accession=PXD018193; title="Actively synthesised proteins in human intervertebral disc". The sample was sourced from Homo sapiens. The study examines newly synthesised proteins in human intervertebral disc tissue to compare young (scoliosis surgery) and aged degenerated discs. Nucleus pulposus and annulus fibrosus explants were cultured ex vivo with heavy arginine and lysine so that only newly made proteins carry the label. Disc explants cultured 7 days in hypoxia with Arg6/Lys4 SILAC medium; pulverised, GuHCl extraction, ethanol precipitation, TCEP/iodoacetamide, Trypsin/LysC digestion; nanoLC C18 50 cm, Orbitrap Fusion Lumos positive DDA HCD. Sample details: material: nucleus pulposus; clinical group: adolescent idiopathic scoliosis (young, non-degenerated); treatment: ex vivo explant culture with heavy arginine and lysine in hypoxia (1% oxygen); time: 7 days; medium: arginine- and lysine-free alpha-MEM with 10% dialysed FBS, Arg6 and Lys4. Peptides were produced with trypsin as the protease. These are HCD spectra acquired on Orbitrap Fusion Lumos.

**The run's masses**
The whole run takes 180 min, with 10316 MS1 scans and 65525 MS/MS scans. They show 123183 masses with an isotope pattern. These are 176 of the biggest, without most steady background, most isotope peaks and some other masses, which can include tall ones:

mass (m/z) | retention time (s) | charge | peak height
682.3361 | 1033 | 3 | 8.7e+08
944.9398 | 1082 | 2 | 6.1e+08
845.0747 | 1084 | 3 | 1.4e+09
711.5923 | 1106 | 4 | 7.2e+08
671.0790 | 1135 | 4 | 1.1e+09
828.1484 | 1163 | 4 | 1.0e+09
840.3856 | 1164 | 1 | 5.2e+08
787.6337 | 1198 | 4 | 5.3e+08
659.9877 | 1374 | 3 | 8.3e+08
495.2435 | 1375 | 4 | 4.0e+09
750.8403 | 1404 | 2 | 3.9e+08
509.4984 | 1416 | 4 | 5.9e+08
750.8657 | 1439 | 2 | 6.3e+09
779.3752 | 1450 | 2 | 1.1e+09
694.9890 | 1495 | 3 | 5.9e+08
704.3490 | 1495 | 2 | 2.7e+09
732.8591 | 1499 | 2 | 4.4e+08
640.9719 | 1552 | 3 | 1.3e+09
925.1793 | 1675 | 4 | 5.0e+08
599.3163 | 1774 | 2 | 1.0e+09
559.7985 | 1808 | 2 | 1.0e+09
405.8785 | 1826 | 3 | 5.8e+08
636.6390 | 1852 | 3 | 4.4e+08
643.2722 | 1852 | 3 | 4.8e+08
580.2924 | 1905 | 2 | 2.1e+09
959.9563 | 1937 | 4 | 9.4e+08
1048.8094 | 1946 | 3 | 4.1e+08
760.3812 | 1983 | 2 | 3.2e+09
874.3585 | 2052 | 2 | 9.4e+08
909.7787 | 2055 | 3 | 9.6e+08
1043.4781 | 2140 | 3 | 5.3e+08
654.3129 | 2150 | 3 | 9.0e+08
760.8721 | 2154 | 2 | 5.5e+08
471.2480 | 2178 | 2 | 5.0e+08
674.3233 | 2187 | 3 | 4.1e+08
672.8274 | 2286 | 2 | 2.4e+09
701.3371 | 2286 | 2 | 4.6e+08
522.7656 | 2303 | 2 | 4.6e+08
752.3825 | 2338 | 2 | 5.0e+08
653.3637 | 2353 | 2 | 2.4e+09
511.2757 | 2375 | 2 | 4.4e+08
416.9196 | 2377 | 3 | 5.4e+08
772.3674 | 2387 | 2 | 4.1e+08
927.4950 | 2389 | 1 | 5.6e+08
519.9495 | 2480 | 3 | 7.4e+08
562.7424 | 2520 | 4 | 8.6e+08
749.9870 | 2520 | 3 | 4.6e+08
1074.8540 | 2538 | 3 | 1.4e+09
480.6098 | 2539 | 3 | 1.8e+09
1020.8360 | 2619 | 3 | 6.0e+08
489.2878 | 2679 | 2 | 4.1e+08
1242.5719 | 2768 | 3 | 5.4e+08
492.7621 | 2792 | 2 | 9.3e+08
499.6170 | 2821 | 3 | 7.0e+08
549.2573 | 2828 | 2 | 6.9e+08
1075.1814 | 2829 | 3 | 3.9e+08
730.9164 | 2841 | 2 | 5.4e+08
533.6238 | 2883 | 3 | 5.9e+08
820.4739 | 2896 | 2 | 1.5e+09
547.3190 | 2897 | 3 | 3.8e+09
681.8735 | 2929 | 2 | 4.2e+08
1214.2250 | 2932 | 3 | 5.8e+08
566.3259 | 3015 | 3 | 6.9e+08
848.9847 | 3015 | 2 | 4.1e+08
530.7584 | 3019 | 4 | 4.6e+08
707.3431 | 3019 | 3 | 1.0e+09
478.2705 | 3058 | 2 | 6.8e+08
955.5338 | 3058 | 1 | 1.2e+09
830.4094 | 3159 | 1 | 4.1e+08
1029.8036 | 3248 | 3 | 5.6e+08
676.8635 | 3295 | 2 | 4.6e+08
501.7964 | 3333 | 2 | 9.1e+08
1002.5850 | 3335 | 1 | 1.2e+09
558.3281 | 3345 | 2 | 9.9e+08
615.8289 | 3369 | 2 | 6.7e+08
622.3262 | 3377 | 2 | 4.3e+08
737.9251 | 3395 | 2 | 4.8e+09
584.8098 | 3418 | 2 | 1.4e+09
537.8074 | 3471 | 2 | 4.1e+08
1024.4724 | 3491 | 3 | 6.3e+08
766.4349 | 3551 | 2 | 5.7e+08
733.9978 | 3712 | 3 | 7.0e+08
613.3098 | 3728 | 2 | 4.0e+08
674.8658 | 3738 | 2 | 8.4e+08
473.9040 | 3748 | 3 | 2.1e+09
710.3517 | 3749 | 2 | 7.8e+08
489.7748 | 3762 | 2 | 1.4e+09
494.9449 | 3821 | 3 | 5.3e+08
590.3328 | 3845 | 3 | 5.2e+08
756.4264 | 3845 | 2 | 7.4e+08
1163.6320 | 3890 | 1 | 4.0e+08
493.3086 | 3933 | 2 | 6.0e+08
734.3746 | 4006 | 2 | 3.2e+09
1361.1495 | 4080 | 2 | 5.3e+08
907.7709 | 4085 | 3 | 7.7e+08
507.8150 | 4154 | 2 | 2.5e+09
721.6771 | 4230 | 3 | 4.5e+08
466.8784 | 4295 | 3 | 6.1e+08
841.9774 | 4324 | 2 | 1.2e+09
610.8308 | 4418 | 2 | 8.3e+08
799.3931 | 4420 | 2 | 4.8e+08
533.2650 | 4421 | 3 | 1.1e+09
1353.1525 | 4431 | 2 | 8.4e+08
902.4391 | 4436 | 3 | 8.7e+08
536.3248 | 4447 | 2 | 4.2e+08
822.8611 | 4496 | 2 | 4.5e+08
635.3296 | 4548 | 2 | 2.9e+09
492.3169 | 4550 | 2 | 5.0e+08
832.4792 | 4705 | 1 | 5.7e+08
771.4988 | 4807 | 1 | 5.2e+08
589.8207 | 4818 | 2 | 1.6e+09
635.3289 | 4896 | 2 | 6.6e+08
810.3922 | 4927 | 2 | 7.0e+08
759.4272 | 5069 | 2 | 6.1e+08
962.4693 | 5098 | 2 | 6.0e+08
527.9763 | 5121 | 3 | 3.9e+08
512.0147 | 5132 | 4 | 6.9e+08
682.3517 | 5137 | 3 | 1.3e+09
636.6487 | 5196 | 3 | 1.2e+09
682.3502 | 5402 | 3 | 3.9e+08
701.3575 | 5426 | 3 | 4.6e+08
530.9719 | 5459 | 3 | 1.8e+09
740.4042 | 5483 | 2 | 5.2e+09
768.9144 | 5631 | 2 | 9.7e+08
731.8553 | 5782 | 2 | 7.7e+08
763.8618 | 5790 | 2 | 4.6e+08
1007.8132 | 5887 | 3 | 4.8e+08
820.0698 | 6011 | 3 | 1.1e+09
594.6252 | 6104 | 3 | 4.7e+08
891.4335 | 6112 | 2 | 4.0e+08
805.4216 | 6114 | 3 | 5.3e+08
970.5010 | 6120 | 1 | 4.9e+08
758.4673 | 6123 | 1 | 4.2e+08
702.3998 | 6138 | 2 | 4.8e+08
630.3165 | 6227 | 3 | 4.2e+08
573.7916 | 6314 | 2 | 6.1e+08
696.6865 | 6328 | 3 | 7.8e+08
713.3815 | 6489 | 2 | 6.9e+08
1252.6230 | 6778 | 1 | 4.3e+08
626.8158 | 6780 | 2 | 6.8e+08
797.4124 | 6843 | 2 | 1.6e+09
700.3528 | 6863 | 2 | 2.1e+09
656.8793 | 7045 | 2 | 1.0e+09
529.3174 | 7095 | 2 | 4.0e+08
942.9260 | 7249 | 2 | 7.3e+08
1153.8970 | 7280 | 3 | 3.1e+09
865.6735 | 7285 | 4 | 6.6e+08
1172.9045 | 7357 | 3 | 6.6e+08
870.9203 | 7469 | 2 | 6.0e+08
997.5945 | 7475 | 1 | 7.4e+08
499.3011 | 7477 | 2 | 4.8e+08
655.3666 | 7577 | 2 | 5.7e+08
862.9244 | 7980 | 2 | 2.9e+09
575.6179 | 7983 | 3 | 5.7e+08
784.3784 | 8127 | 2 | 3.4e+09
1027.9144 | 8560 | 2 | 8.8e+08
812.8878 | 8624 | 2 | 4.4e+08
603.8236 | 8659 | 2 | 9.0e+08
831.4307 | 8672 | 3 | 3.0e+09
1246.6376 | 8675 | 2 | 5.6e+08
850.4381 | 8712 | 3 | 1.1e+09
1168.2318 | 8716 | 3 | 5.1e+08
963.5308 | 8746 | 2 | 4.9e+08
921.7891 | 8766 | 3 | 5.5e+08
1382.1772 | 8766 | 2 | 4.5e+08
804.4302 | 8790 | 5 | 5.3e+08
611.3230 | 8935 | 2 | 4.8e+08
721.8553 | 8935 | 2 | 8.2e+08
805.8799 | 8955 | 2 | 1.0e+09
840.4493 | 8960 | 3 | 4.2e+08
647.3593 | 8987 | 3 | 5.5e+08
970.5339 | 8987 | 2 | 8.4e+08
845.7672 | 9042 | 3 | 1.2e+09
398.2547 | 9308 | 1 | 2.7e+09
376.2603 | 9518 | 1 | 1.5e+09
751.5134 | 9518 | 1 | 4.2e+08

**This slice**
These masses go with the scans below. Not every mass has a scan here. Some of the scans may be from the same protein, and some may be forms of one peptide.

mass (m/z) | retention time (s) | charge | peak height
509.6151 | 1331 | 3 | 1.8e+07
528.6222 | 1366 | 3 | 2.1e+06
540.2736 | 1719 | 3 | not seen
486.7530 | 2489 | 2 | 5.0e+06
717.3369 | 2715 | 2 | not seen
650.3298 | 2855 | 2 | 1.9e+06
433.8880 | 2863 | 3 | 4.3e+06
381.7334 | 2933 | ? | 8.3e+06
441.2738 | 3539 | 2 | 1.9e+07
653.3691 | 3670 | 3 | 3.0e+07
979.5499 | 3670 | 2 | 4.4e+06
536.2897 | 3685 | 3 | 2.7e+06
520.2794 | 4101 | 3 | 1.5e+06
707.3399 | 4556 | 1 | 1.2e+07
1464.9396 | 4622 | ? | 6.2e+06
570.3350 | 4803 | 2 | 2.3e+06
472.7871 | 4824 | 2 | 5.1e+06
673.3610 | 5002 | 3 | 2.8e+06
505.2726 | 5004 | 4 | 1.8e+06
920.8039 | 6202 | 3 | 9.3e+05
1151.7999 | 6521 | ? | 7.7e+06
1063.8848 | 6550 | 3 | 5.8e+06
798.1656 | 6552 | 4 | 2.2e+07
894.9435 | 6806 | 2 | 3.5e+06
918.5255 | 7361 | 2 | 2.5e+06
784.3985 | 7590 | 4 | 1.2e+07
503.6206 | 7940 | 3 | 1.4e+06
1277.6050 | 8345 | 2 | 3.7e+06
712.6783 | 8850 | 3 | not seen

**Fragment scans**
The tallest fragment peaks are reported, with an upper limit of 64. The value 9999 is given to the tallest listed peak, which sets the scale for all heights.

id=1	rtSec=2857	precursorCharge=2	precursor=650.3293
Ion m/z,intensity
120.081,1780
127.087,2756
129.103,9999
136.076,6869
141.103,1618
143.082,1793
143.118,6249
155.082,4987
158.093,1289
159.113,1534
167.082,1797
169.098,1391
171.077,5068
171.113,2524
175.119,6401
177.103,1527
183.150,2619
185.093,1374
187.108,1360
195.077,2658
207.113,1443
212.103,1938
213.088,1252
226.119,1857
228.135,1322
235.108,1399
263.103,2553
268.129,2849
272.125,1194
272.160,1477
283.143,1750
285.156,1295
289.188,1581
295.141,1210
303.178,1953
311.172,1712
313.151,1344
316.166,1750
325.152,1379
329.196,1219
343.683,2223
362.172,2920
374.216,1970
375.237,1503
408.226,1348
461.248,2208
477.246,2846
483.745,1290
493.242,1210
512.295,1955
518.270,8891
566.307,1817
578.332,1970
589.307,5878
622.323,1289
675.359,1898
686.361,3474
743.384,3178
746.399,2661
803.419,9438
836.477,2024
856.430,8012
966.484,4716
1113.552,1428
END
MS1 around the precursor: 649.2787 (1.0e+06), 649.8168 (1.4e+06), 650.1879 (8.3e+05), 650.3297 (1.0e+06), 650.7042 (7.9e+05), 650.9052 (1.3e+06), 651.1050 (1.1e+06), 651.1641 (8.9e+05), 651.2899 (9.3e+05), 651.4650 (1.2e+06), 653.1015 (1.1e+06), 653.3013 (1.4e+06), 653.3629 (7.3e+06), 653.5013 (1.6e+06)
Assignments: 175.119 y1; 375.237 y3; 512.295 y4; 675.359 y5; 746.399 y6; 803.419 y7; 966.484 y8; 483.745 y8^2; 1113.552 y9; 187.108 b2; 158.093 y1-17; 169.098 b2-18; 316.166 b3-18; 159.113 a2; 120.081 F immonium; 136.076 Y immonium
Match: VSFYGAYHSLR
Est. probability: 99%
Competing matches: none close
Source protein: Extracellular matrix protein 2 (ECM2, O94769)

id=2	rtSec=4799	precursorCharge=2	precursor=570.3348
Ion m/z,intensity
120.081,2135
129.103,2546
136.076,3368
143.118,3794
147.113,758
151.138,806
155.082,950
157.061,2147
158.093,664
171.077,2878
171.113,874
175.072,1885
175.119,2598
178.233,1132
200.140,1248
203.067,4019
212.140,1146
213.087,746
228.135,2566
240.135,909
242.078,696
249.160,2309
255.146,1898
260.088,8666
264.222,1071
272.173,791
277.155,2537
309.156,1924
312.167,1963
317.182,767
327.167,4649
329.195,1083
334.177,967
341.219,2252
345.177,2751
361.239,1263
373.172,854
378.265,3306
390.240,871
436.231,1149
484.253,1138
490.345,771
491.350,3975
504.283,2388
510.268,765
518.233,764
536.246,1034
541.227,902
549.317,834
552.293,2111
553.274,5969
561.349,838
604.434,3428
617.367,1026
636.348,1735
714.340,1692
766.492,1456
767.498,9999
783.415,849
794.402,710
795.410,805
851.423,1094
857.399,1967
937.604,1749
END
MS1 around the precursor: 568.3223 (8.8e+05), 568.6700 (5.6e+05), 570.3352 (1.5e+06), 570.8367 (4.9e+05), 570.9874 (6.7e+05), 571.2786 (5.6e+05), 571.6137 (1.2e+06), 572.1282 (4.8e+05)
Assignments: 151.138 y1; 264.222 y2; 378.265 y3; 491.350 y4; 604.434 y5; 767.498 y6; 937.604 y8; 203.067 b2; 260.088 b3; 373.172 b4; 361.239 y3-17; 242.078 b3-18; 175.072 a2; 345.177 a4; 334.177 internal GIY; 341.219 internal IIN; 390.240 internal IYI; 504.283 internal YIIN; 136.076 Y immonium
Match: SDGIYIINLK[Label:2H(4)]
Est. probability: 99%
Competing matches: none close
Source protein: Small ribosomal subunit protein uS2B (RPSA2, A0A8I5KQE6) (or a close relative)

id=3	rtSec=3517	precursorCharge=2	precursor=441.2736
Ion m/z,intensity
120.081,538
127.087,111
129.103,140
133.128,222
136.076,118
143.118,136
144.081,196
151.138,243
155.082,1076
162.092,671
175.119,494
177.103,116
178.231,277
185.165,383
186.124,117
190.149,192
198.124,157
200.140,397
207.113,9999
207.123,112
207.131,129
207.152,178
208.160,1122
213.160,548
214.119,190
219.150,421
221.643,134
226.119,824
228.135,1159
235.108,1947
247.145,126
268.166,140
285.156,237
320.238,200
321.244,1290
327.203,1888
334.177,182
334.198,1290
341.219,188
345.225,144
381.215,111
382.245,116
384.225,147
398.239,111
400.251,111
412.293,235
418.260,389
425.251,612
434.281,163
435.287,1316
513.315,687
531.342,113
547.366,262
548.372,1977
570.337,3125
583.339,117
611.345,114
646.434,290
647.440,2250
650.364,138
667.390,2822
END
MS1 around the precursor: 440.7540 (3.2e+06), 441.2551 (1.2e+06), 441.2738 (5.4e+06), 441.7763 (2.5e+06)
Assignments: 151.138 y1; 208.160 y2; 321.244 y3; 435.287 y4; 548.372 y5; 647.440 y6; 235.108 b2; 334.177 b3; 133.128 y1-18; 190.149 y2-18; 418.260 y4-17; 531.342 y5-17; 207.113 a2; 185.165 internal VL-28; 200.140 internal LN-28; 213.160 internal VL; 219.150 internal FV-28; 228.135 internal LN; 247.145 internal FV; 285.156 internal NLG; 327.203 internal VLN; 341.219 internal LNL; 398.239 internal LNLG; 120.081 F immonium
Match: SFVLNLGK[Label:2H(4)]
Est. probability: 99%
Competing matches: none close
Source protein: Galectin-1 (LGALS1, P09382)

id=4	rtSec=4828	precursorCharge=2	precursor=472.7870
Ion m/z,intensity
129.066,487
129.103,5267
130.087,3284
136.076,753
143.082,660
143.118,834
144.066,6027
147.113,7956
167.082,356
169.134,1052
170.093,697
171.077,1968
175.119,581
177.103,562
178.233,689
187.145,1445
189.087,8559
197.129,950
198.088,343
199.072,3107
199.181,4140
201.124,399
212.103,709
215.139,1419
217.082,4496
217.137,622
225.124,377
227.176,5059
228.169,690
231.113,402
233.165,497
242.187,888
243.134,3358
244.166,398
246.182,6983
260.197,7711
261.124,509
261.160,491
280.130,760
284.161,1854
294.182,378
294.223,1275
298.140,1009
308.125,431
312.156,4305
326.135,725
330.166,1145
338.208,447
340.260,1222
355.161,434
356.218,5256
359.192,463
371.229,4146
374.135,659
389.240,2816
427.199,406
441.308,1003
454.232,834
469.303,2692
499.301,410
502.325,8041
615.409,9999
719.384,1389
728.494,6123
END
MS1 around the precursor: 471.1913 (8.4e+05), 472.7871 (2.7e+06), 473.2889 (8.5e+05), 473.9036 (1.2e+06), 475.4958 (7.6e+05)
Assignments: no ion series assigned
Match: unknown

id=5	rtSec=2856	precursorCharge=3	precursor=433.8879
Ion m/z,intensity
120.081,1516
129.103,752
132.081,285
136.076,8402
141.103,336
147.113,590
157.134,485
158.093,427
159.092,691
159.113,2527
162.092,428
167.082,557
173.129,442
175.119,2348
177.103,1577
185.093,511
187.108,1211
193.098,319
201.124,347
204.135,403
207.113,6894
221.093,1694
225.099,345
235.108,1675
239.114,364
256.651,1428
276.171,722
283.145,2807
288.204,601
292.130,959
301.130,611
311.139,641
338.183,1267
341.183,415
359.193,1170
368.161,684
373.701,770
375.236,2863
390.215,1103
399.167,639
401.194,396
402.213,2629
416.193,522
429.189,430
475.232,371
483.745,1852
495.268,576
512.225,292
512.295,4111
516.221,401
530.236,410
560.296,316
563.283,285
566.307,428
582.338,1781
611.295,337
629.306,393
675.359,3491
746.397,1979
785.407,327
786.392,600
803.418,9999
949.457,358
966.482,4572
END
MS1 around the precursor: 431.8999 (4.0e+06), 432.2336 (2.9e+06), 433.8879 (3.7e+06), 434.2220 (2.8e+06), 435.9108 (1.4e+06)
The same neutral mass as scan 1, at another charge and at about the same time. Shared peaks include scan 1's y1, y3, y4, y5, y6, y7, y8 and y8^2.
Assignments: 175.119 y1; 288.204 y2; 375.236 y3; 512.295 y4; 256.651 y4^2; 675.359 y5; 338.183 y5^2; 746.397 y6; 373.701 y6^2; 803.418 y7; 402.213 y7^2; 966.482 y8; 483.745 y8^2; 187.108 b2; 158.093 y1-17; 495.268 y4-17; 785.407 y7-18; 786.392 y7-17; 949.457 y8-17; 475.232 y8-17^2; 159.113 a2; 173.129 internal SL-28; 193.098 internal YG-28; 201.124 internal SL; 207.113 internal SF-28; 221.093 internal YG; 225.099 internal HS; 235.108 internal SF; 283.145 internal FY-28; 292.130 internal YGA; 301.130 internal YH; 311.139 internal FY; 368.161 internal FYG; 429.189 internal GAYH; 120.081 F immonium; 136.076 Y immonium
Match: VSFYGAYHSLR
Est. probability: 99%
Competing matches: none close
Source protein: Extracellular matrix protein 2 (ECM2, O94769)

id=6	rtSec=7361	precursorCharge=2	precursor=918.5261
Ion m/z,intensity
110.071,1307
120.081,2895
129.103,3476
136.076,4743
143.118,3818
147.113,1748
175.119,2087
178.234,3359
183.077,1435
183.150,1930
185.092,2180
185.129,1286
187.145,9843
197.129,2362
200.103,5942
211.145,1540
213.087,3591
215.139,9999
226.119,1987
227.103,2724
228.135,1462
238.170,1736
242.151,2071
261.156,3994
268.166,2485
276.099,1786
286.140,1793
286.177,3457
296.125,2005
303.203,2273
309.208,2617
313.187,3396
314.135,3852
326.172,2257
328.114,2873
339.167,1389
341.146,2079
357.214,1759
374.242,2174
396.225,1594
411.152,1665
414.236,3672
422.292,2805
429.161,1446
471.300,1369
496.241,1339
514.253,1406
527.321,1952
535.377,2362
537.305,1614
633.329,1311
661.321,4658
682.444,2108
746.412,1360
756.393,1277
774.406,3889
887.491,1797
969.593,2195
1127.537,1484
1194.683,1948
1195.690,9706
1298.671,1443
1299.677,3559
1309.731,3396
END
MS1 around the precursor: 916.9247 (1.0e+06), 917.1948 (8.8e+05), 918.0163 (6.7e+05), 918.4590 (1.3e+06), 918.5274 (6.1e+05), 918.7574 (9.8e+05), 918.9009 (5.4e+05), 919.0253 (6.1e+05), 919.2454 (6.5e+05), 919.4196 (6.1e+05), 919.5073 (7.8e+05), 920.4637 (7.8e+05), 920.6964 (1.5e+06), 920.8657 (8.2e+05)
Assignments: 238.170 y2; 309.208 y3; 422.292 y4; 535.377 y5; 682.444 y6; 969.593 y9; 1195.690 y11; 1309.731 y12; 215.139 b2; 286.177 b3; 414.236 b4; 527.321 b5; 197.129 b2-18; 268.166 b3-18; 396.225 b4-18; 187.145 a2; 296.125 internal PES-18; 313.187 internal LAQ; 314.135 internal PES; 341.146 internal NPE; 374.242 internal LFI; 514.253 internal PESSL; 661.321 internal PESSLF; 120.081 F immonium
Match: TLAQLNPESSLFIIASK[Label:2H(4)]
Est. probability: 99%
Competing matches: none close
Source protein: Glucose-6-phosphate isomerase (GPI, P06744)

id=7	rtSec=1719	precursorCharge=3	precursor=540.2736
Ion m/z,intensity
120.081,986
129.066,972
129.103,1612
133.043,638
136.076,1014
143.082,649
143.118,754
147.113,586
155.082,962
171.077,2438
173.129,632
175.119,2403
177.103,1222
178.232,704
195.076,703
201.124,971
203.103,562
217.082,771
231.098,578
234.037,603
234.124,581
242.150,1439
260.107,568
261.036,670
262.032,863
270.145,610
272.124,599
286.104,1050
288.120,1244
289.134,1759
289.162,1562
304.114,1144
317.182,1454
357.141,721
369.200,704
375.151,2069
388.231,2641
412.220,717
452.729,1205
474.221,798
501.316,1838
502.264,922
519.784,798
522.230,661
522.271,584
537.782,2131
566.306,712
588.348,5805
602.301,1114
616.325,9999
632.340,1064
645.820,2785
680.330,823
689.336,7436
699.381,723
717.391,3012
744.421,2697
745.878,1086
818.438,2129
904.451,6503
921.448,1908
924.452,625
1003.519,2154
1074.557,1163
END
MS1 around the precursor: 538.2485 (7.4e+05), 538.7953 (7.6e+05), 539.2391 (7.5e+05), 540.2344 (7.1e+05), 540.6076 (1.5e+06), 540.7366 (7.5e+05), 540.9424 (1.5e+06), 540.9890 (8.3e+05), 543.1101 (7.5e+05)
Assignments: 175.119 y1; 616.325 y5; 744.421 y6; 904.451 y7; 452.729 y7^2; 1003.519 y8; 502.264 y8^2; 1074.557 y9; 537.782 y9^2; 602.301 y10^2; 645.820 y11^2; 689.336 y12^2; 745.878 y13^2; 129.066 b2; 242.150 b3; 680.330 y12-18^2; 173.129 internal IS-28; 201.124 internal IS; 217.082 internal SE; 260.107 internal VC[Carbamidomethyl]; 286.104 internal SSE-18; 288.120 internal SEA; 289.134 internal C[Carbamidomethyl]K; 304.114 internal SSE; 375.151 internal SSEA; 133.043 C(cam) immonium
Match: GAISSEAVC[Carbamidomethyl]KPLC[Carbamidomethyl]AR
Est. probability: 99%
Competing matches: none close
Source protein: Carbohydrate sulfotransferase 6 (CHST6, Q9GZX3)

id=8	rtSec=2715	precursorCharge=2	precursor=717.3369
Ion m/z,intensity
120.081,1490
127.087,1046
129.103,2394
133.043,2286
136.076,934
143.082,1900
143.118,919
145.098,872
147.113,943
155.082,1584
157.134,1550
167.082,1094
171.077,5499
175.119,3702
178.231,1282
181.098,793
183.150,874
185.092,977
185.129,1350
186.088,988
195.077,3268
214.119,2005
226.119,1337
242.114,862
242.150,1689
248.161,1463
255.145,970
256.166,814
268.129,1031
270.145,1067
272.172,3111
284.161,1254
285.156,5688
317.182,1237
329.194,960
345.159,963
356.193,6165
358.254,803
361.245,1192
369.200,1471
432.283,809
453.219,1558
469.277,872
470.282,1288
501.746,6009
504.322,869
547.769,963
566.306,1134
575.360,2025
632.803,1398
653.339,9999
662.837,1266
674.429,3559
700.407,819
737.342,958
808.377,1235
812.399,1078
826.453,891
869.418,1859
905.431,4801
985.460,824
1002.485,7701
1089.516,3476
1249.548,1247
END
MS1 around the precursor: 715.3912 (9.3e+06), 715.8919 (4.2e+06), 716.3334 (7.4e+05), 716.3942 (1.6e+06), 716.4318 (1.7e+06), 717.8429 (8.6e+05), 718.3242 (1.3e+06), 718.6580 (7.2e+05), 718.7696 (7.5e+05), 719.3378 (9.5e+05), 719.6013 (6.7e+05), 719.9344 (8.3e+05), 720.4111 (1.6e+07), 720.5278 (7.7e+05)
Assignments: 175.119 y1; 272.172 y2; 737.342 y6; 808.377 y7; 905.431 y8; 453.219 y8^2; 1002.485 y9; 501.746 y9^2; 1089.516 y10; 1249.548 y11; 185.129 b2; 345.159 b3; 255.145 y2-17; 985.460 y9-17; 157.134 a2; 120.081 F immonium; 133.043 C(cam) immonium
Match: ALC[Carbamidomethyl]SPPAC[Carbamidomethyl]SAFPR
Est. probability: 99%
Competing matches: none close
Source protein: Carbohydrate sulfotransferase 6 (CHST6, Q9GZX3) (or a close relative)

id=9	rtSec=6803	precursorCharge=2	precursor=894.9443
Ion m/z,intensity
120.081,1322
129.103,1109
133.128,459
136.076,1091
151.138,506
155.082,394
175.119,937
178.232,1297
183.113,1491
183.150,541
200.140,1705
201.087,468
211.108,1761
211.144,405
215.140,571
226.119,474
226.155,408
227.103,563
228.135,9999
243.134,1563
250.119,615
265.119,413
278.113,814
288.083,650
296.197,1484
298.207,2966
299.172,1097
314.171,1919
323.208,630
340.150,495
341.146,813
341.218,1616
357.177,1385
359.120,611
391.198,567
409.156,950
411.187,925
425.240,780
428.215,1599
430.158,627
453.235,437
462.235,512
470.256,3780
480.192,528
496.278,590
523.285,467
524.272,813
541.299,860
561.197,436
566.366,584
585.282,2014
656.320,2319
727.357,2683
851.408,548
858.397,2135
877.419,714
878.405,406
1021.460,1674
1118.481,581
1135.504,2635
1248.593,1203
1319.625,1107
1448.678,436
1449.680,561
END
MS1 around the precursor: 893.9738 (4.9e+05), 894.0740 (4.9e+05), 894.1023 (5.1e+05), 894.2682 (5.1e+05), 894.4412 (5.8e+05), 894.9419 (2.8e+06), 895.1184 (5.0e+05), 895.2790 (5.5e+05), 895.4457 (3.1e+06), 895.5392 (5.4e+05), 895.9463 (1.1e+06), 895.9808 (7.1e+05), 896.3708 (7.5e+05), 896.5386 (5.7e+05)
Assignments: 151.138 y1; 298.207 y2; 585.282 y5; 656.320 y6; 727.357 y7; 858.397 y8; 1021.460 y9; 1135.504 y10; 1248.593 y11; 1448.678 y13; 228.135 b2; 341.218 b3; 541.299 b5; 1319.625 b12; 133.128 y1-18; 1118.481 y10-17; 211.108 b2-17; 323.208 b3-18; 453.235 b4-17; 523.285 b5-18; 524.272 b5-17; 200.140 a2; 201.087 internal EA; 215.140 internal LE-28; 243.134 internal LE; 250.119 internal NY-28; 278.113 internal NY; 288.083 internal DGD; 299.172 internal AIN; 314.171 internal LEA; 357.177 internal NLE; 359.120 internal ADGD; 391.198 internal INY; 409.156 internal NYM; 428.215 internal NLEA; 462.235 internal AINY; 480.192 internal NYMA; 120.081 F immonium; 136.076 Y immonium; 1449.680 y13 M+1
Match: LNLEAINYMAADGDFK[Label:2H(4)]
Est. probability: 99%
Competing matches: none close
Source protein: Galectin-1 (LGALS1, P09382)

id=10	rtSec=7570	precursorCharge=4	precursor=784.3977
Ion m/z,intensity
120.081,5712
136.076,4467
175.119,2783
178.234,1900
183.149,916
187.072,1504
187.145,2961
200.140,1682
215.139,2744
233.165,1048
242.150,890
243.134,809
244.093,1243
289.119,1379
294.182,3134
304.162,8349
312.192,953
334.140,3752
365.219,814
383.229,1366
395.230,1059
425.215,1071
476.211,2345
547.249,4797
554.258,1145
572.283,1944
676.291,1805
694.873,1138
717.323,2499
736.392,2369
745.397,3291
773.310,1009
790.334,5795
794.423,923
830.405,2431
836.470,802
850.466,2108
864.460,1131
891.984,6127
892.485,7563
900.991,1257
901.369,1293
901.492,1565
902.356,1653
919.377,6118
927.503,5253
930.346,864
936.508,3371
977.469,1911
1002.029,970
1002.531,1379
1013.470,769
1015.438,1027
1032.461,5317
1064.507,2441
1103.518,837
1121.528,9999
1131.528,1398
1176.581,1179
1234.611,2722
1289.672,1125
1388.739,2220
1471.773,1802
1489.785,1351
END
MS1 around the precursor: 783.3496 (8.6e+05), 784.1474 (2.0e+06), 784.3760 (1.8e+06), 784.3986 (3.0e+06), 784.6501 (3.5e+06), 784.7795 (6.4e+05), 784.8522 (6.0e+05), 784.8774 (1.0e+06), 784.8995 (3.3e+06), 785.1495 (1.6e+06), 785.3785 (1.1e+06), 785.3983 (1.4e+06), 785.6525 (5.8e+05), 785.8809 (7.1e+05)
Assignments: 175.119 y1; 304.162 y2; 476.211 y4; 547.249 y5; 676.291 y6; 790.334 y7; 919.377 y8; 1032.461 y9; 1131.528 y10; 1002.531 b18^2; 773.310 y7-17; 901.369 y8-18; 902.356 y8-17; 1015.438 y9-17; 244.093 internal AGD; 294.182 internal TPL-18; 312.192 internal TPL
Match: SILQ[Deamidated]M[Oxidation]SLDHHIVTPLTSLVIENEAGDER
Est. probability: 55%
Competing matches: SILQ[Deamidated]MSLDHHIVTP[Oxidation]LTSLVIENEAGDER - 15%
Source protein: Inter-alpha-trypsin inhibitor heavy chain H2 (ITIH2, P19823), if the peptide is right

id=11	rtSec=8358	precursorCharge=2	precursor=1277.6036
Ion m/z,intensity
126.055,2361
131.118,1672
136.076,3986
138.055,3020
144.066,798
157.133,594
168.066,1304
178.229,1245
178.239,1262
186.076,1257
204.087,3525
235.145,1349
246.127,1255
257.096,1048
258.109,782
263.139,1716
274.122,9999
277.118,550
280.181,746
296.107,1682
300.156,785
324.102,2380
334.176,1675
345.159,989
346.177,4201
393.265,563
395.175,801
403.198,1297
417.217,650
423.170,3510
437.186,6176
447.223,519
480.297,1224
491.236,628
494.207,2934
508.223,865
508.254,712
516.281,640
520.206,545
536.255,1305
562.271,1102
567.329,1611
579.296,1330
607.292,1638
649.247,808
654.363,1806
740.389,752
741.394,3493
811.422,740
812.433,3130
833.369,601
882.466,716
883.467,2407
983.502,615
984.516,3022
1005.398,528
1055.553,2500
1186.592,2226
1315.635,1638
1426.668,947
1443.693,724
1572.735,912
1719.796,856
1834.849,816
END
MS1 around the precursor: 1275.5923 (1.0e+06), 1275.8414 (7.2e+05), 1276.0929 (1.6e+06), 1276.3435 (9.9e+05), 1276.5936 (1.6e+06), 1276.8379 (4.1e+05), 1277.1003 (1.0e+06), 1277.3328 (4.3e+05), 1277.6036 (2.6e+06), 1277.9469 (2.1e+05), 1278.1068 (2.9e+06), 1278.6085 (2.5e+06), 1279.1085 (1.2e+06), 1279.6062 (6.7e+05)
Assignments: 280.181 y2; 393.265 y3; 480.297 y4; 567.329 y5; 654.363 y6; 741.394 y7; 812.433 y8; 883.467 y9; 984.516 y10; 1055.553 y11; 1186.592 y12; 1315.635 y13; 1443.693 y14; 1572.735 y15; 1719.796 y16; 1834.849 y17; 274.122 b2; 437.186 b3; 536.255 b4; 607.292 b5; 1426.668 y14-17; 246.127 a2; 579.296 a5; 235.145 internal YV-28; 258.109 internal EQ; 263.139 internal YV; 277.118 internal FE; 296.107 internal C[Carbamidomethyl]Y-28; 300.156 internal ALD; 324.102 internal C[Carbamidomethyl]Y; 334.176 internal YVA; 423.170 internal C[Carbamidomethyl]YV; 447.223 internal ALDF; 494.207 internal C[Carbamidomethyl]YVA; 520.206 internal DFEQ; 136.076 Y immonium
Match: LC[Carbamidomethyl]YVALDFEQEMATAASSSSLEK[Label:2H(4)]
Est. probability: 99%
Competing matches: none close
Source protein: Actin, cytoplasmic 2 (ACTG1, P63261) (or a close relative)

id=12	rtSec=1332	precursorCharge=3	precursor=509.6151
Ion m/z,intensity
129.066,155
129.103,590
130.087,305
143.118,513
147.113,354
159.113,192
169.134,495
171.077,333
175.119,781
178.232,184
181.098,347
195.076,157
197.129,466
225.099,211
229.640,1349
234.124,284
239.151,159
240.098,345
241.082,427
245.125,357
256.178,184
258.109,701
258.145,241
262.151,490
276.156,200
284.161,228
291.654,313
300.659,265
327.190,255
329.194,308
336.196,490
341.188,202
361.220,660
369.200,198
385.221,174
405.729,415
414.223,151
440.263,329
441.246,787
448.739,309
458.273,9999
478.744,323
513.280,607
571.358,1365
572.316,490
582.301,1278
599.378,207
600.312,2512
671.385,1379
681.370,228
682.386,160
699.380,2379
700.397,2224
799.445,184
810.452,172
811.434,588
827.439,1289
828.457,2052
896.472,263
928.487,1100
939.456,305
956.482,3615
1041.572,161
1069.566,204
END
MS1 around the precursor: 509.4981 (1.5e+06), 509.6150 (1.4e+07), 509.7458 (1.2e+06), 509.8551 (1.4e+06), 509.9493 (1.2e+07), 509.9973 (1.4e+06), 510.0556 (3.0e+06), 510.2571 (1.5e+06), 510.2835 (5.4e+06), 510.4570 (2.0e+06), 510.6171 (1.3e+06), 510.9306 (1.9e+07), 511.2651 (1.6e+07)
Assignments: 175.119 y1; 827.439 y7; 414.223 y7^2; 956.482 y8; 478.744 y8^2; 1069.566 y9; 458.273 b4; 229.640 b4^2; 571.358 b5; 700.397 b6; 939.456 y8-17; 440.263 b4-18; 441.246 b4-17; 682.386 b6-18; 225.099 internal SH
Match: SKNKLEVTVESHR
Est. probability: 90%
Competing matches: none close
Source protein: Growth/differentiation factor 2 (GDF2, Q9UK05)

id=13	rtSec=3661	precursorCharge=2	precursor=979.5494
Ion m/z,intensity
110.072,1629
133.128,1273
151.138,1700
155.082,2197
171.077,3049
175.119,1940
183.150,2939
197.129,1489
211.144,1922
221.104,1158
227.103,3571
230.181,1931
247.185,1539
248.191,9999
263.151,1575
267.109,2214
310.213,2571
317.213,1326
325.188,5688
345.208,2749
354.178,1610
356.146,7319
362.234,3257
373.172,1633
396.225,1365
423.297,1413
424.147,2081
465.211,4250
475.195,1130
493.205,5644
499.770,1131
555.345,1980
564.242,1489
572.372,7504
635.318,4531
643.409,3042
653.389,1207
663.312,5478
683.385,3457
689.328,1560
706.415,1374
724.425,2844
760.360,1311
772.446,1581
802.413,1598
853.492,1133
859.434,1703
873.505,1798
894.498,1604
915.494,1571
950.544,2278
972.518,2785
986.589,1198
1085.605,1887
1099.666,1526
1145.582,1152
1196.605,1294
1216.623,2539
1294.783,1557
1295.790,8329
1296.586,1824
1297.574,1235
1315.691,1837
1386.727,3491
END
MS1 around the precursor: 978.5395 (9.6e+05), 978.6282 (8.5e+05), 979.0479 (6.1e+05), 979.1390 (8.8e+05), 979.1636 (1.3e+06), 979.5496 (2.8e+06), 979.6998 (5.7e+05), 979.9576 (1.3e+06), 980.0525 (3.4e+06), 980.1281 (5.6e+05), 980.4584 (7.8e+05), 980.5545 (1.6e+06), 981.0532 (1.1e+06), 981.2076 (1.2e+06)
Assignments: 151.138 y1; 248.191 y2; 362.234 y3; 572.372 y5; 643.409 y6; 772.446 y7; 873.505 y8; 986.589 y9; 1099.666 y10; 1295.790 y12; 894.498 y16^2; 663.312 b6; 760.360 b7; 859.434 b8; 972.518 b9; 1085.605 b10; 1315.691 b12; 1386.727 b13; 133.128 y1-18; 230.181 y2-18; 345.208 y3-17; 555.345 y5-17; 635.318 a6; 183.150 internal PL-28; 197.129 internal PV; 211.144 internal PL; 227.103 internal PE; 267.109 internal EH; 310.213 internal PVL; 325.188 internal PLN; 356.146 internal PEE; 396.225 internal APLN; 423.297 internal PVLL; 493.205 internal PEEH; 653.389 internal PVLLTE; 689.328 internal PEEHPV; 110.072 H immonium
Match: VAPEEHPVLLTEAPLNPK[Label:2H(4)]
Est. probability: 99%
Competing matches: none close
Source protein: Actin, cytoplasmic 2 (ACTG1, P63261) (or a close relative)

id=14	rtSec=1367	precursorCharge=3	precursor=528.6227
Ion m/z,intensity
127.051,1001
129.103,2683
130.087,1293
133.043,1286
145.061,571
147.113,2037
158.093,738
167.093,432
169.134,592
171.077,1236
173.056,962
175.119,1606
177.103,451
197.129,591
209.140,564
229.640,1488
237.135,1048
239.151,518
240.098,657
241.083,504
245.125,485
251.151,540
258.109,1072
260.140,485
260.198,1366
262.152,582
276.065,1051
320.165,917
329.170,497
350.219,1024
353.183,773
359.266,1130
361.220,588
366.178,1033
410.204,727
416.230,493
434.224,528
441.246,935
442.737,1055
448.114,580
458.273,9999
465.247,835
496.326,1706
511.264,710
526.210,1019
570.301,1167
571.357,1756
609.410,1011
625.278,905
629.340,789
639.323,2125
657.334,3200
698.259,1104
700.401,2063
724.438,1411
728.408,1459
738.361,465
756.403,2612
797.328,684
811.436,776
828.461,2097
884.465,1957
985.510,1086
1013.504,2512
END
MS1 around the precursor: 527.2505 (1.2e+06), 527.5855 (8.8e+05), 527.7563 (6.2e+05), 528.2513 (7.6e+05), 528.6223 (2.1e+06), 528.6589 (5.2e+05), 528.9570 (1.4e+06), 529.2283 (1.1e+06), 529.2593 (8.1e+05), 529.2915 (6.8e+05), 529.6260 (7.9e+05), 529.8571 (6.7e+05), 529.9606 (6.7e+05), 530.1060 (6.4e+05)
Assignments: 175.119 y1; 884.465 y7; 442.737 y7^2; 1013.504 y8; 458.273 b4; 229.640 b4^2; 571.357 b5; 700.401 b6; 158.093 y1-17; 434.224 y7-17^2; 441.246 b4-17
Match: SKNKLEVTVESH[Carbamidomethyl]R
Est. probability: 30%
Competing matches: SKNKLEVTVE[Carbamidomethyl]SHR - 5%
Source protein: Growth/differentiation factor 2 (GDF2, Q9UK05), if the peptide is right

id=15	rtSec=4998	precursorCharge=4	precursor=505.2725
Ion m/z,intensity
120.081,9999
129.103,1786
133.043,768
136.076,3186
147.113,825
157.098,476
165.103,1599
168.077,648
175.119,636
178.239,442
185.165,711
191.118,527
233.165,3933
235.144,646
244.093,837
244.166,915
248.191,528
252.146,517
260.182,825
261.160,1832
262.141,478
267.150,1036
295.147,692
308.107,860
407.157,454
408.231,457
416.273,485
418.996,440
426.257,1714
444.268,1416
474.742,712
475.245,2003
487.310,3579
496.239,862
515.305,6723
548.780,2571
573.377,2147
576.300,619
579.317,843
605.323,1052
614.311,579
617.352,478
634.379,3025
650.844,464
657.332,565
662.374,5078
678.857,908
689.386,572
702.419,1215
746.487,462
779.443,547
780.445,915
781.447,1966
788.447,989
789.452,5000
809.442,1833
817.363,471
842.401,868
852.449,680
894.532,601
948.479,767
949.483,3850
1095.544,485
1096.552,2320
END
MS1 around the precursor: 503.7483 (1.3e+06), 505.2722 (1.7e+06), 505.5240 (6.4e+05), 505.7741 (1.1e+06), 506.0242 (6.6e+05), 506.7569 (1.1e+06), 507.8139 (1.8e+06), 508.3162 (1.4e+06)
Assignments: 248.191 y2; 573.377 y4; 702.419 y5; 789.452 y6; 949.483 y7; 475.245 y7^2; 1096.552 y8; 548.780 y8^2; 605.323 y9^2; 678.857 y10^2; 260.182 b2; 444.268 b4; 515.305 b5; 662.374 b6; 809.442 b7; 426.257 b4-18; 416.273 a4; 487.310 a5; 634.379 a6; 781.447 a7; 233.165 internal FL-28; 261.160 internal FL; 267.150 internal FF-28; 295.147 internal FF; 308.107 internal FC[Carbamidomethyl]; 408.231 internal FFL; 120.081 F immonium; 133.043 C(cam) immonium; 136.076 Y immonium
Match: R[Label:13C(6)]PPSAFFLFC[Carbamidomethyl]SEYR[Label:13C(6)]PK[Label:2H(4)]
Est. probability: 99%
Competing matches: none close
Source protein: High mobility group protein B1 (HMGB1, P09429)

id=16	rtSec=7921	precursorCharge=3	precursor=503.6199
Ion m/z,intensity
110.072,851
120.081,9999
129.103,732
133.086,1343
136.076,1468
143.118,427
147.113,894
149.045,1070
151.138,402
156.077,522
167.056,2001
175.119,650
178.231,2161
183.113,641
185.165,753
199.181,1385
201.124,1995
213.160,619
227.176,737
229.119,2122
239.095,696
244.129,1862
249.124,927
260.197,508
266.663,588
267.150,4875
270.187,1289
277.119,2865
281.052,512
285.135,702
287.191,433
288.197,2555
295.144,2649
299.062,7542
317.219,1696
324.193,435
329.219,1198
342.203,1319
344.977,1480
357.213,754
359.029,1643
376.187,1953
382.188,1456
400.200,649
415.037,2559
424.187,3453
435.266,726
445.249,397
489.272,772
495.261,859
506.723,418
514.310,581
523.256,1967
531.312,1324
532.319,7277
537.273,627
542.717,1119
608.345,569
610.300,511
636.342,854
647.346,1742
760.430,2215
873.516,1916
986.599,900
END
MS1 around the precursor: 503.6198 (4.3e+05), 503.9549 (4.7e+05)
Assignments: 151.138 y1; 288.197 y2; 435.266 y3; 532.319 y4; 266.663 y4^2; 647.346 y5; 760.430 y6; 873.516 y7; 986.599 y8; 295.144 b2; 424.187 b3; 523.256 b4; 636.342 b5; 270.187 y2-18; 514.310 y4-18; 267.150 a2; 495.261 a4; 608.345 a5; 185.165 internal VI-28; 199.181 internal IL-28; 201.124 internal EV-28; 213.160 internal VI; 227.176 internal IL; 229.119 internal EV; 249.124 internal FE-28; 277.119 internal FE; 285.135 internal FH; 324.193 internal EVI-18; 342.203 internal EVI; 376.187 internal FEV; 382.188 internal PFH; 489.272 internal FEVI; 110.072 H immonium; 120.081 F immonium
Match: FFEVILIDPFHK[Label:2H(4)]
Est. probability: 99%
Competing matches: none close
Source protein: Large ribosomal subunit protein eL15 (RPL15, P61313)

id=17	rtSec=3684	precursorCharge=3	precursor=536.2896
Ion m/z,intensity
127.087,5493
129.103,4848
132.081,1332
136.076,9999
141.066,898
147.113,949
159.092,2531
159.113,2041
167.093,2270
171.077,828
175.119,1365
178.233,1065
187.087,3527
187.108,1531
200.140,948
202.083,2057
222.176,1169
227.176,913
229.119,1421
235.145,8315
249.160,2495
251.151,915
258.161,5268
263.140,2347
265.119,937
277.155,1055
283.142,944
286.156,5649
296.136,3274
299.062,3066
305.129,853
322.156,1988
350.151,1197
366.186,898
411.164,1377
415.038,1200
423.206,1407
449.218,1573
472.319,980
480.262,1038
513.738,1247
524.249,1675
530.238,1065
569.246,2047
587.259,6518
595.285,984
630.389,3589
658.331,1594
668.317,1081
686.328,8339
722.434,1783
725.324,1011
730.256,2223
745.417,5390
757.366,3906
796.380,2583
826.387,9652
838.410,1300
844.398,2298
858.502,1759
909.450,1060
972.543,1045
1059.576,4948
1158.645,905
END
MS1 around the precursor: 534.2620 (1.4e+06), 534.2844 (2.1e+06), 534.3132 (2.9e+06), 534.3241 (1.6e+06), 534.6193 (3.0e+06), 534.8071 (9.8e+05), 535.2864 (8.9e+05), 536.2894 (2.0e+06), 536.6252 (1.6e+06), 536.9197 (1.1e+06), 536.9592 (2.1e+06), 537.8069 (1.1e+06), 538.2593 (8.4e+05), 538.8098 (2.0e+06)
Assignments: 222.176 y2; 472.319 y4; 630.389 y6; 745.417 y7; 858.502 y8; 972.543 y9; 1059.576 y10; 1158.645 y11; 286.156 b2; 449.218 b3; 258.161 a2; 296.136 internal GTH; 411.164 internal DGTH; 136.076 Y immonium; 159.092 W immonium
Match: VWYVSNIDGTHIAK[Label:2H(4)]
Est. probability: 99%
Competing matches: none close
Source protein: Glucose-6-phosphate isomerase (GPI, P06744)

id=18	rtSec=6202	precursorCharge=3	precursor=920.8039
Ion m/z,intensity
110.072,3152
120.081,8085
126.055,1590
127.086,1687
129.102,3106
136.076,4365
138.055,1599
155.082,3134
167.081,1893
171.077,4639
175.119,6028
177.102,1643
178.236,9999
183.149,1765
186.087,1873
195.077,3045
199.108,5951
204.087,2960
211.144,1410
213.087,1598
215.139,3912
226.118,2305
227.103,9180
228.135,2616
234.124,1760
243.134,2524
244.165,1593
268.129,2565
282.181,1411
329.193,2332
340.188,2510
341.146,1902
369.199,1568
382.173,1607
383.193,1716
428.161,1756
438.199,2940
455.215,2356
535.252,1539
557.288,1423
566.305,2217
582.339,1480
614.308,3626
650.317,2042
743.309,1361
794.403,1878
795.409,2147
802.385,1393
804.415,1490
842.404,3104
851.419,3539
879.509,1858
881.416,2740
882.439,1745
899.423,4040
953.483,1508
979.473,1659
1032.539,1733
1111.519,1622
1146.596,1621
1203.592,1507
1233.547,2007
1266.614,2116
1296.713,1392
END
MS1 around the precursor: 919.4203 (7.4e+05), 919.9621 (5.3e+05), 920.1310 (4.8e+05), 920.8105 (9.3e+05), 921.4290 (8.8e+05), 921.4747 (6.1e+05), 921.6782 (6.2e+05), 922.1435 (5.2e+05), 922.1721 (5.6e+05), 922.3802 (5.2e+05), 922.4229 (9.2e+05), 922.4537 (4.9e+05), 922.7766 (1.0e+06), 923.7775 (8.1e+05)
Assignments: 1296.713 y12; 1032.539 y20^2; 1146.596 y22^2; 243.134 b2; 340.188 b3; 582.339 y11-18^2; 215.139 a2; 110.072 H immonium; 120.081 F immonium
Match: IEPELDGSAQVTSHDASTNGLINFIK[Label:2H(4)]
Est. probability: 45%
Competing matches: none close
Source protein: Glucose-6-phosphate isomerase (GPI, P06744), if the peptide is right

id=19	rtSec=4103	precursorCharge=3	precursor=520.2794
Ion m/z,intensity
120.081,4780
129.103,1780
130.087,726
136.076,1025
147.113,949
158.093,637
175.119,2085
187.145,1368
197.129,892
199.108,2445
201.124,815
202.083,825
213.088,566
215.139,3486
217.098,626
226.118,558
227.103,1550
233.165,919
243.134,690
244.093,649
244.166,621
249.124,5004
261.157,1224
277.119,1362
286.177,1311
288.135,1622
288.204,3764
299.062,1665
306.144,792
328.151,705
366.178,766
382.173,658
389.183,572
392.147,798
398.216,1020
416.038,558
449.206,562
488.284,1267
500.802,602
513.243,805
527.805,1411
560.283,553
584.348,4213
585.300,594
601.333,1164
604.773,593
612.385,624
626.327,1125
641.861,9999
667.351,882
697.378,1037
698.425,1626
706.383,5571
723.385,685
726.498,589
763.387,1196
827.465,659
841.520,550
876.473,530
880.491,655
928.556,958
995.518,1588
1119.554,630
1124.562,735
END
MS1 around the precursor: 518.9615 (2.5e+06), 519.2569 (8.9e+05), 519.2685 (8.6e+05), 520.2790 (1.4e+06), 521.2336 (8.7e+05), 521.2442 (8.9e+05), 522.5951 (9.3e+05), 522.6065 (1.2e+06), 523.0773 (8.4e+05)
Assignments: 175.119 y1; 288.204 y2; 488.284 y4; 698.425 y6; 827.465 y7; 527.805 y9^2; 584.348 y10^2; 641.861 y11^2; 706.383 y12^2; 277.119 b2; 392.147 b3; 158.093 y1-17; 697.378 y12-18^2; 249.124 a2; 199.108 internal EP-28; 215.139 internal EI-28; 227.103 internal EP; 243.134 internal EI; 120.081 F immonium
Match: FEDLAREPLAEIR
Est. probability: 99%
Competing matches: none close
Source protein: Carbohydrate sulfotransferase 6 (CHST6, Q9GZX3) (or a close relative)

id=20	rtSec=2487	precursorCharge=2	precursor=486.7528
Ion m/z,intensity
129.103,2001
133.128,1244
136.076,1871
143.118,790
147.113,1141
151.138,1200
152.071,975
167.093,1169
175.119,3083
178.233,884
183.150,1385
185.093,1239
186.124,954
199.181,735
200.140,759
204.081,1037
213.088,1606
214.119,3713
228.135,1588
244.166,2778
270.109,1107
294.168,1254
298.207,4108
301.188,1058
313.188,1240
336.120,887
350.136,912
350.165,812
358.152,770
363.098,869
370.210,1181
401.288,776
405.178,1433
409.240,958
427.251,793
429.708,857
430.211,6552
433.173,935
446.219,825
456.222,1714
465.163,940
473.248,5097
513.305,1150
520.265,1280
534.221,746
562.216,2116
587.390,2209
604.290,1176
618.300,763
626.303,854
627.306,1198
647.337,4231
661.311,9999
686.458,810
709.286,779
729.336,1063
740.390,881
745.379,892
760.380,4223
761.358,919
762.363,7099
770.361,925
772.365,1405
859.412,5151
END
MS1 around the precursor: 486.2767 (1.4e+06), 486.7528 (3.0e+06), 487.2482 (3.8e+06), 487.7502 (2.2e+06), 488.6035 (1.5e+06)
Assignments: 151.138 y1; 298.207 y2; 427.251 y3; 647.337 y5; 762.363 y6; 859.412 y7; 430.211 y7^2; 133.128 y1-18; 409.240 y3-18; 183.150 a2; 270.109 internal PDG; 336.120 internal DGY; 350.136 internal GYE; 433.173 internal PDGY; 465.163 internal DGYE; 562.216 internal PDGYE; 709.286 internal PDGYEF; 136.076 Y immonium
Match: LPDGYEFK[Label:2H(4)]
Est. probability: 99%
Competing matches: none close
Source protein: Galectin-1 (LGALS1, P09382)

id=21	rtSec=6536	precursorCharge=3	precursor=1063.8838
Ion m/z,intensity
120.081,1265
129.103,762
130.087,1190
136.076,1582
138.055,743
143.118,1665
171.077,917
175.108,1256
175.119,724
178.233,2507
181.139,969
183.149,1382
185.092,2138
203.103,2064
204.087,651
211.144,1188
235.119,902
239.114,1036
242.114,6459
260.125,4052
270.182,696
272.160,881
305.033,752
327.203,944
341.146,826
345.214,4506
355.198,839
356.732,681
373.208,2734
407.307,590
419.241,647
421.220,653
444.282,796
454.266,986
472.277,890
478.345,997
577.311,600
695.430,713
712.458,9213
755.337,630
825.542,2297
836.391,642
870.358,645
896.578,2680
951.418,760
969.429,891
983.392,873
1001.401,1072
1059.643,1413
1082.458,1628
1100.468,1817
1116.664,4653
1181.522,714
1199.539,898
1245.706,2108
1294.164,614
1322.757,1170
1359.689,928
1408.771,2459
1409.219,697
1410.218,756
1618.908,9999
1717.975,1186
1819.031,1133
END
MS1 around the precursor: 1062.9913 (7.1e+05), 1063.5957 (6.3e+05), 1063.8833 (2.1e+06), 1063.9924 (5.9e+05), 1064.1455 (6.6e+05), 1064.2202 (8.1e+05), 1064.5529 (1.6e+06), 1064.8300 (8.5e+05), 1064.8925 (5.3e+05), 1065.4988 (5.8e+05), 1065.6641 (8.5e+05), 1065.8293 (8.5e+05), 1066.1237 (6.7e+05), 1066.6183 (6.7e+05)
Assignments: 181.139 y1; 407.307 y3; 478.345 y4; 712.458 y6; 356.732 y6^2; 825.542 y7; 896.578 y8; 1059.643 y9; 1116.664 y10; 1245.706 y11; 1408.771 y12; 1618.908 y14; 1717.975 y15; 1819.031 y16; 1294.164 y24^2; 1359.689 y25^2; 1409.219 y26^2; 203.103 b2; 260.125 b3; 373.208 b4; 472.277 b5; 695.430 y6-17; 185.092 b2-18; 242.114 b3-18; 355.198 b4-18; 454.266 b5-18; 175.108 a2; 345.214 a4; 444.282 a5; 183.149 internal PI-28; 211.144 internal PI; 235.119 internal PH; 239.114 internal TH; 270.182 internal GIV; 272.160 internal TGI; 419.241 internal ALPH; 136.076 Y immonium
Match: TTGIVMDSGDGVTHTVPIYEGYALPHAILR[Label:13C(6)]
Est. probability: 99%
Competing matches: none close
Source protein: Actin, cytoplasmic 2 (ACTG1, P63261) (or a close relative)

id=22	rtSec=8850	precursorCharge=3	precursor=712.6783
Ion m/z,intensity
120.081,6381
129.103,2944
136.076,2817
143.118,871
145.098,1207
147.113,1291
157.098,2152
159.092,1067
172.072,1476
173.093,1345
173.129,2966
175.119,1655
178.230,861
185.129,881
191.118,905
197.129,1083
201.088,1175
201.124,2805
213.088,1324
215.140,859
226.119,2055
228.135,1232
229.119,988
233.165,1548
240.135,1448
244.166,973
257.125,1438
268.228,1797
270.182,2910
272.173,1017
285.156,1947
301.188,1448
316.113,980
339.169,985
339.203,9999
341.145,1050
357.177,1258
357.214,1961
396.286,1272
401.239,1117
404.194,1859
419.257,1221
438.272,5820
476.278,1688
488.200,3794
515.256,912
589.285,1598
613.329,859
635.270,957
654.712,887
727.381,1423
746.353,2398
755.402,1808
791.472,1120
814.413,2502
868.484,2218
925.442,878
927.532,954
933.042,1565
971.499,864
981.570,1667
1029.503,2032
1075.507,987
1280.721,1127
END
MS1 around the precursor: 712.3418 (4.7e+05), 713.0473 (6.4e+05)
Assignments: 401.239 y3; 201.124 y3^2; 746.353 y6; 1075.507 y9; 173.093 b2; 635.270 b6; 257.125 y4-17^2; 145.098 a2; 120.081 F immonium; 136.076 Y immonium
Match: TAFDEAIAELDTLSEESYK[Label:2H(4)]
Est. probability: 35%
Competing matches: none close
Source protein: 14-3-3 protein zeta/delta (YWHAZ, P63104), if the peptide is right

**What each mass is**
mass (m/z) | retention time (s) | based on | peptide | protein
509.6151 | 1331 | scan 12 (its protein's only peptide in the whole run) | SKNKLEVTVESHR | GDF2 (rests on one peptide)
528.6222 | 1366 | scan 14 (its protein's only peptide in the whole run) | SKNKLEVTVESH[Carbamidomethyl]R (only a guess) | GDF2, if the peptide is right (rests on one peptide)
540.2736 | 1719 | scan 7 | GAISSEAVC[Carbamidomethyl]KPLC[Carbamidomethyl]AR | CHST6
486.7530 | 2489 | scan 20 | LPDGYEFK[Label:2H(4)] | LGALS1
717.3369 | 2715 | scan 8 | ALC[Carbamidomethyl]SPPAC[Carbamidomethyl]SAFPR | CHST6 (or a close relative)
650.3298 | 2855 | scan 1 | VSFYGAYHSLR | ECM2
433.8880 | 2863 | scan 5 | VSFYGAYHSLR | ECM2
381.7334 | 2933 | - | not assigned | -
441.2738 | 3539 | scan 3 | SFVLNLGK[Label:2H(4)] | LGALS1
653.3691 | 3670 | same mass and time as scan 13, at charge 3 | VAPEEHPVLLTEAPLNPK[Label:2H(4)] | ACTG1 (or a close relative)
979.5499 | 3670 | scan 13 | VAPEEHPVLLTEAPLNPK[Label:2H(4)] | ACTG1 (or a close relative)
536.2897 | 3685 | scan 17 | VWYVSNIDGTHIAK[Label:2H(4)] | GPI
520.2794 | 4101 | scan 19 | FEDLAREPLAEIR | CHST6 (or a close relative)
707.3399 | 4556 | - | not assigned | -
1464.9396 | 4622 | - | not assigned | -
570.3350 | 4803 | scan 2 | SDGIYIINLK[Label:2H(4)] | RPSA2 (or a close relative)
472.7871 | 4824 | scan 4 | not assigned | -
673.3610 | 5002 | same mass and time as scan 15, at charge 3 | R[Label:13C(6)]PPSAFFLFC[Carbamidomethyl]SEYR[Label:13C(6)]PK[Label:2H(4)] | HMGB1
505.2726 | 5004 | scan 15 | R[Label:13C(6)]PPSAFFLFC[Carbamidomethyl]SEYR[Label:13C(6)]PK[Label:2H(4)] | HMGB1
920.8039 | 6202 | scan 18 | IEPELDGSAQVTSHDASTNGLINFIK[Label:2H(4)] (only a guess) | GPI, if the peptide is right
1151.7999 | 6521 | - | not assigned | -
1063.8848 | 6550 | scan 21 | TTGIVMDSGDGVTHTVPIYEGYALPHAILR[Label:13C(6)] | ACTG1 (or a close relative)
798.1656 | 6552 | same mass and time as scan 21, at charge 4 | TTGIVMDSGDGVTHTVPIYEGYALPHAILR[Label:13C(6)] | ACTG1 (or a close relative)
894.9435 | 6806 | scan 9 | LNLEAINYMAADGDFK[Label:2H(4)] | LGALS1
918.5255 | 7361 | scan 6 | TLAQLNPESSLFIIASK[Label:2H(4)] | GPI
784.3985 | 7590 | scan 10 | SILQ[Deamidated]M[Oxidation]SLDHHIVTPLTSLVIENEAGDER (uncertain) | ITIH2, if the peptide is right
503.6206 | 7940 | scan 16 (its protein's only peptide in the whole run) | FFEVILIDPFHK[Label:2H(4)] | RPL15 (rests on one peptide)
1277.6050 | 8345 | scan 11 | LC[Carbamidomethyl]YVALDFEQEMATAASSSSLEK[Label:2H(4)] | ACTG1 (or a close relative)
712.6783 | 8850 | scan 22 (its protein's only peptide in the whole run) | TAFDEAIAELDTLSEESYK[Label:2H(4)] (only a guess) | YWHAZ, if the peptide is right (rests on one peptide)

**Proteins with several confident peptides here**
- Scans 3, 9 and 20: 3 peptides of Galectin-1 (LGALS1, P09382). These scans cover residues 30-37, 101-108 and 113-128 of its 135 residues.
- Scans 6 and 17: 2 peptides of Glucose-6-phosphate isomerase (GPI, P06744). These scans cover residues 181-211 of its 558 residues. Scan 18 may belong here too.
- Scans 7, 8 and 19: 3 peptides of Carbohydrate sulfotransferase 6 (CHST6, Q9GZX3). These scans cover residues 128-155 and 273-285 of its 395 residues. 2 of the peptides could also come from a close relative.
- Scans 11, 13 and 21: 3 peptides of Actin, cytoplasmic 2 (ACTG1, P63261). These scans cover residues 96-113, 148-177 and 216-238 of its 375 residues. Each could also come from a close relative.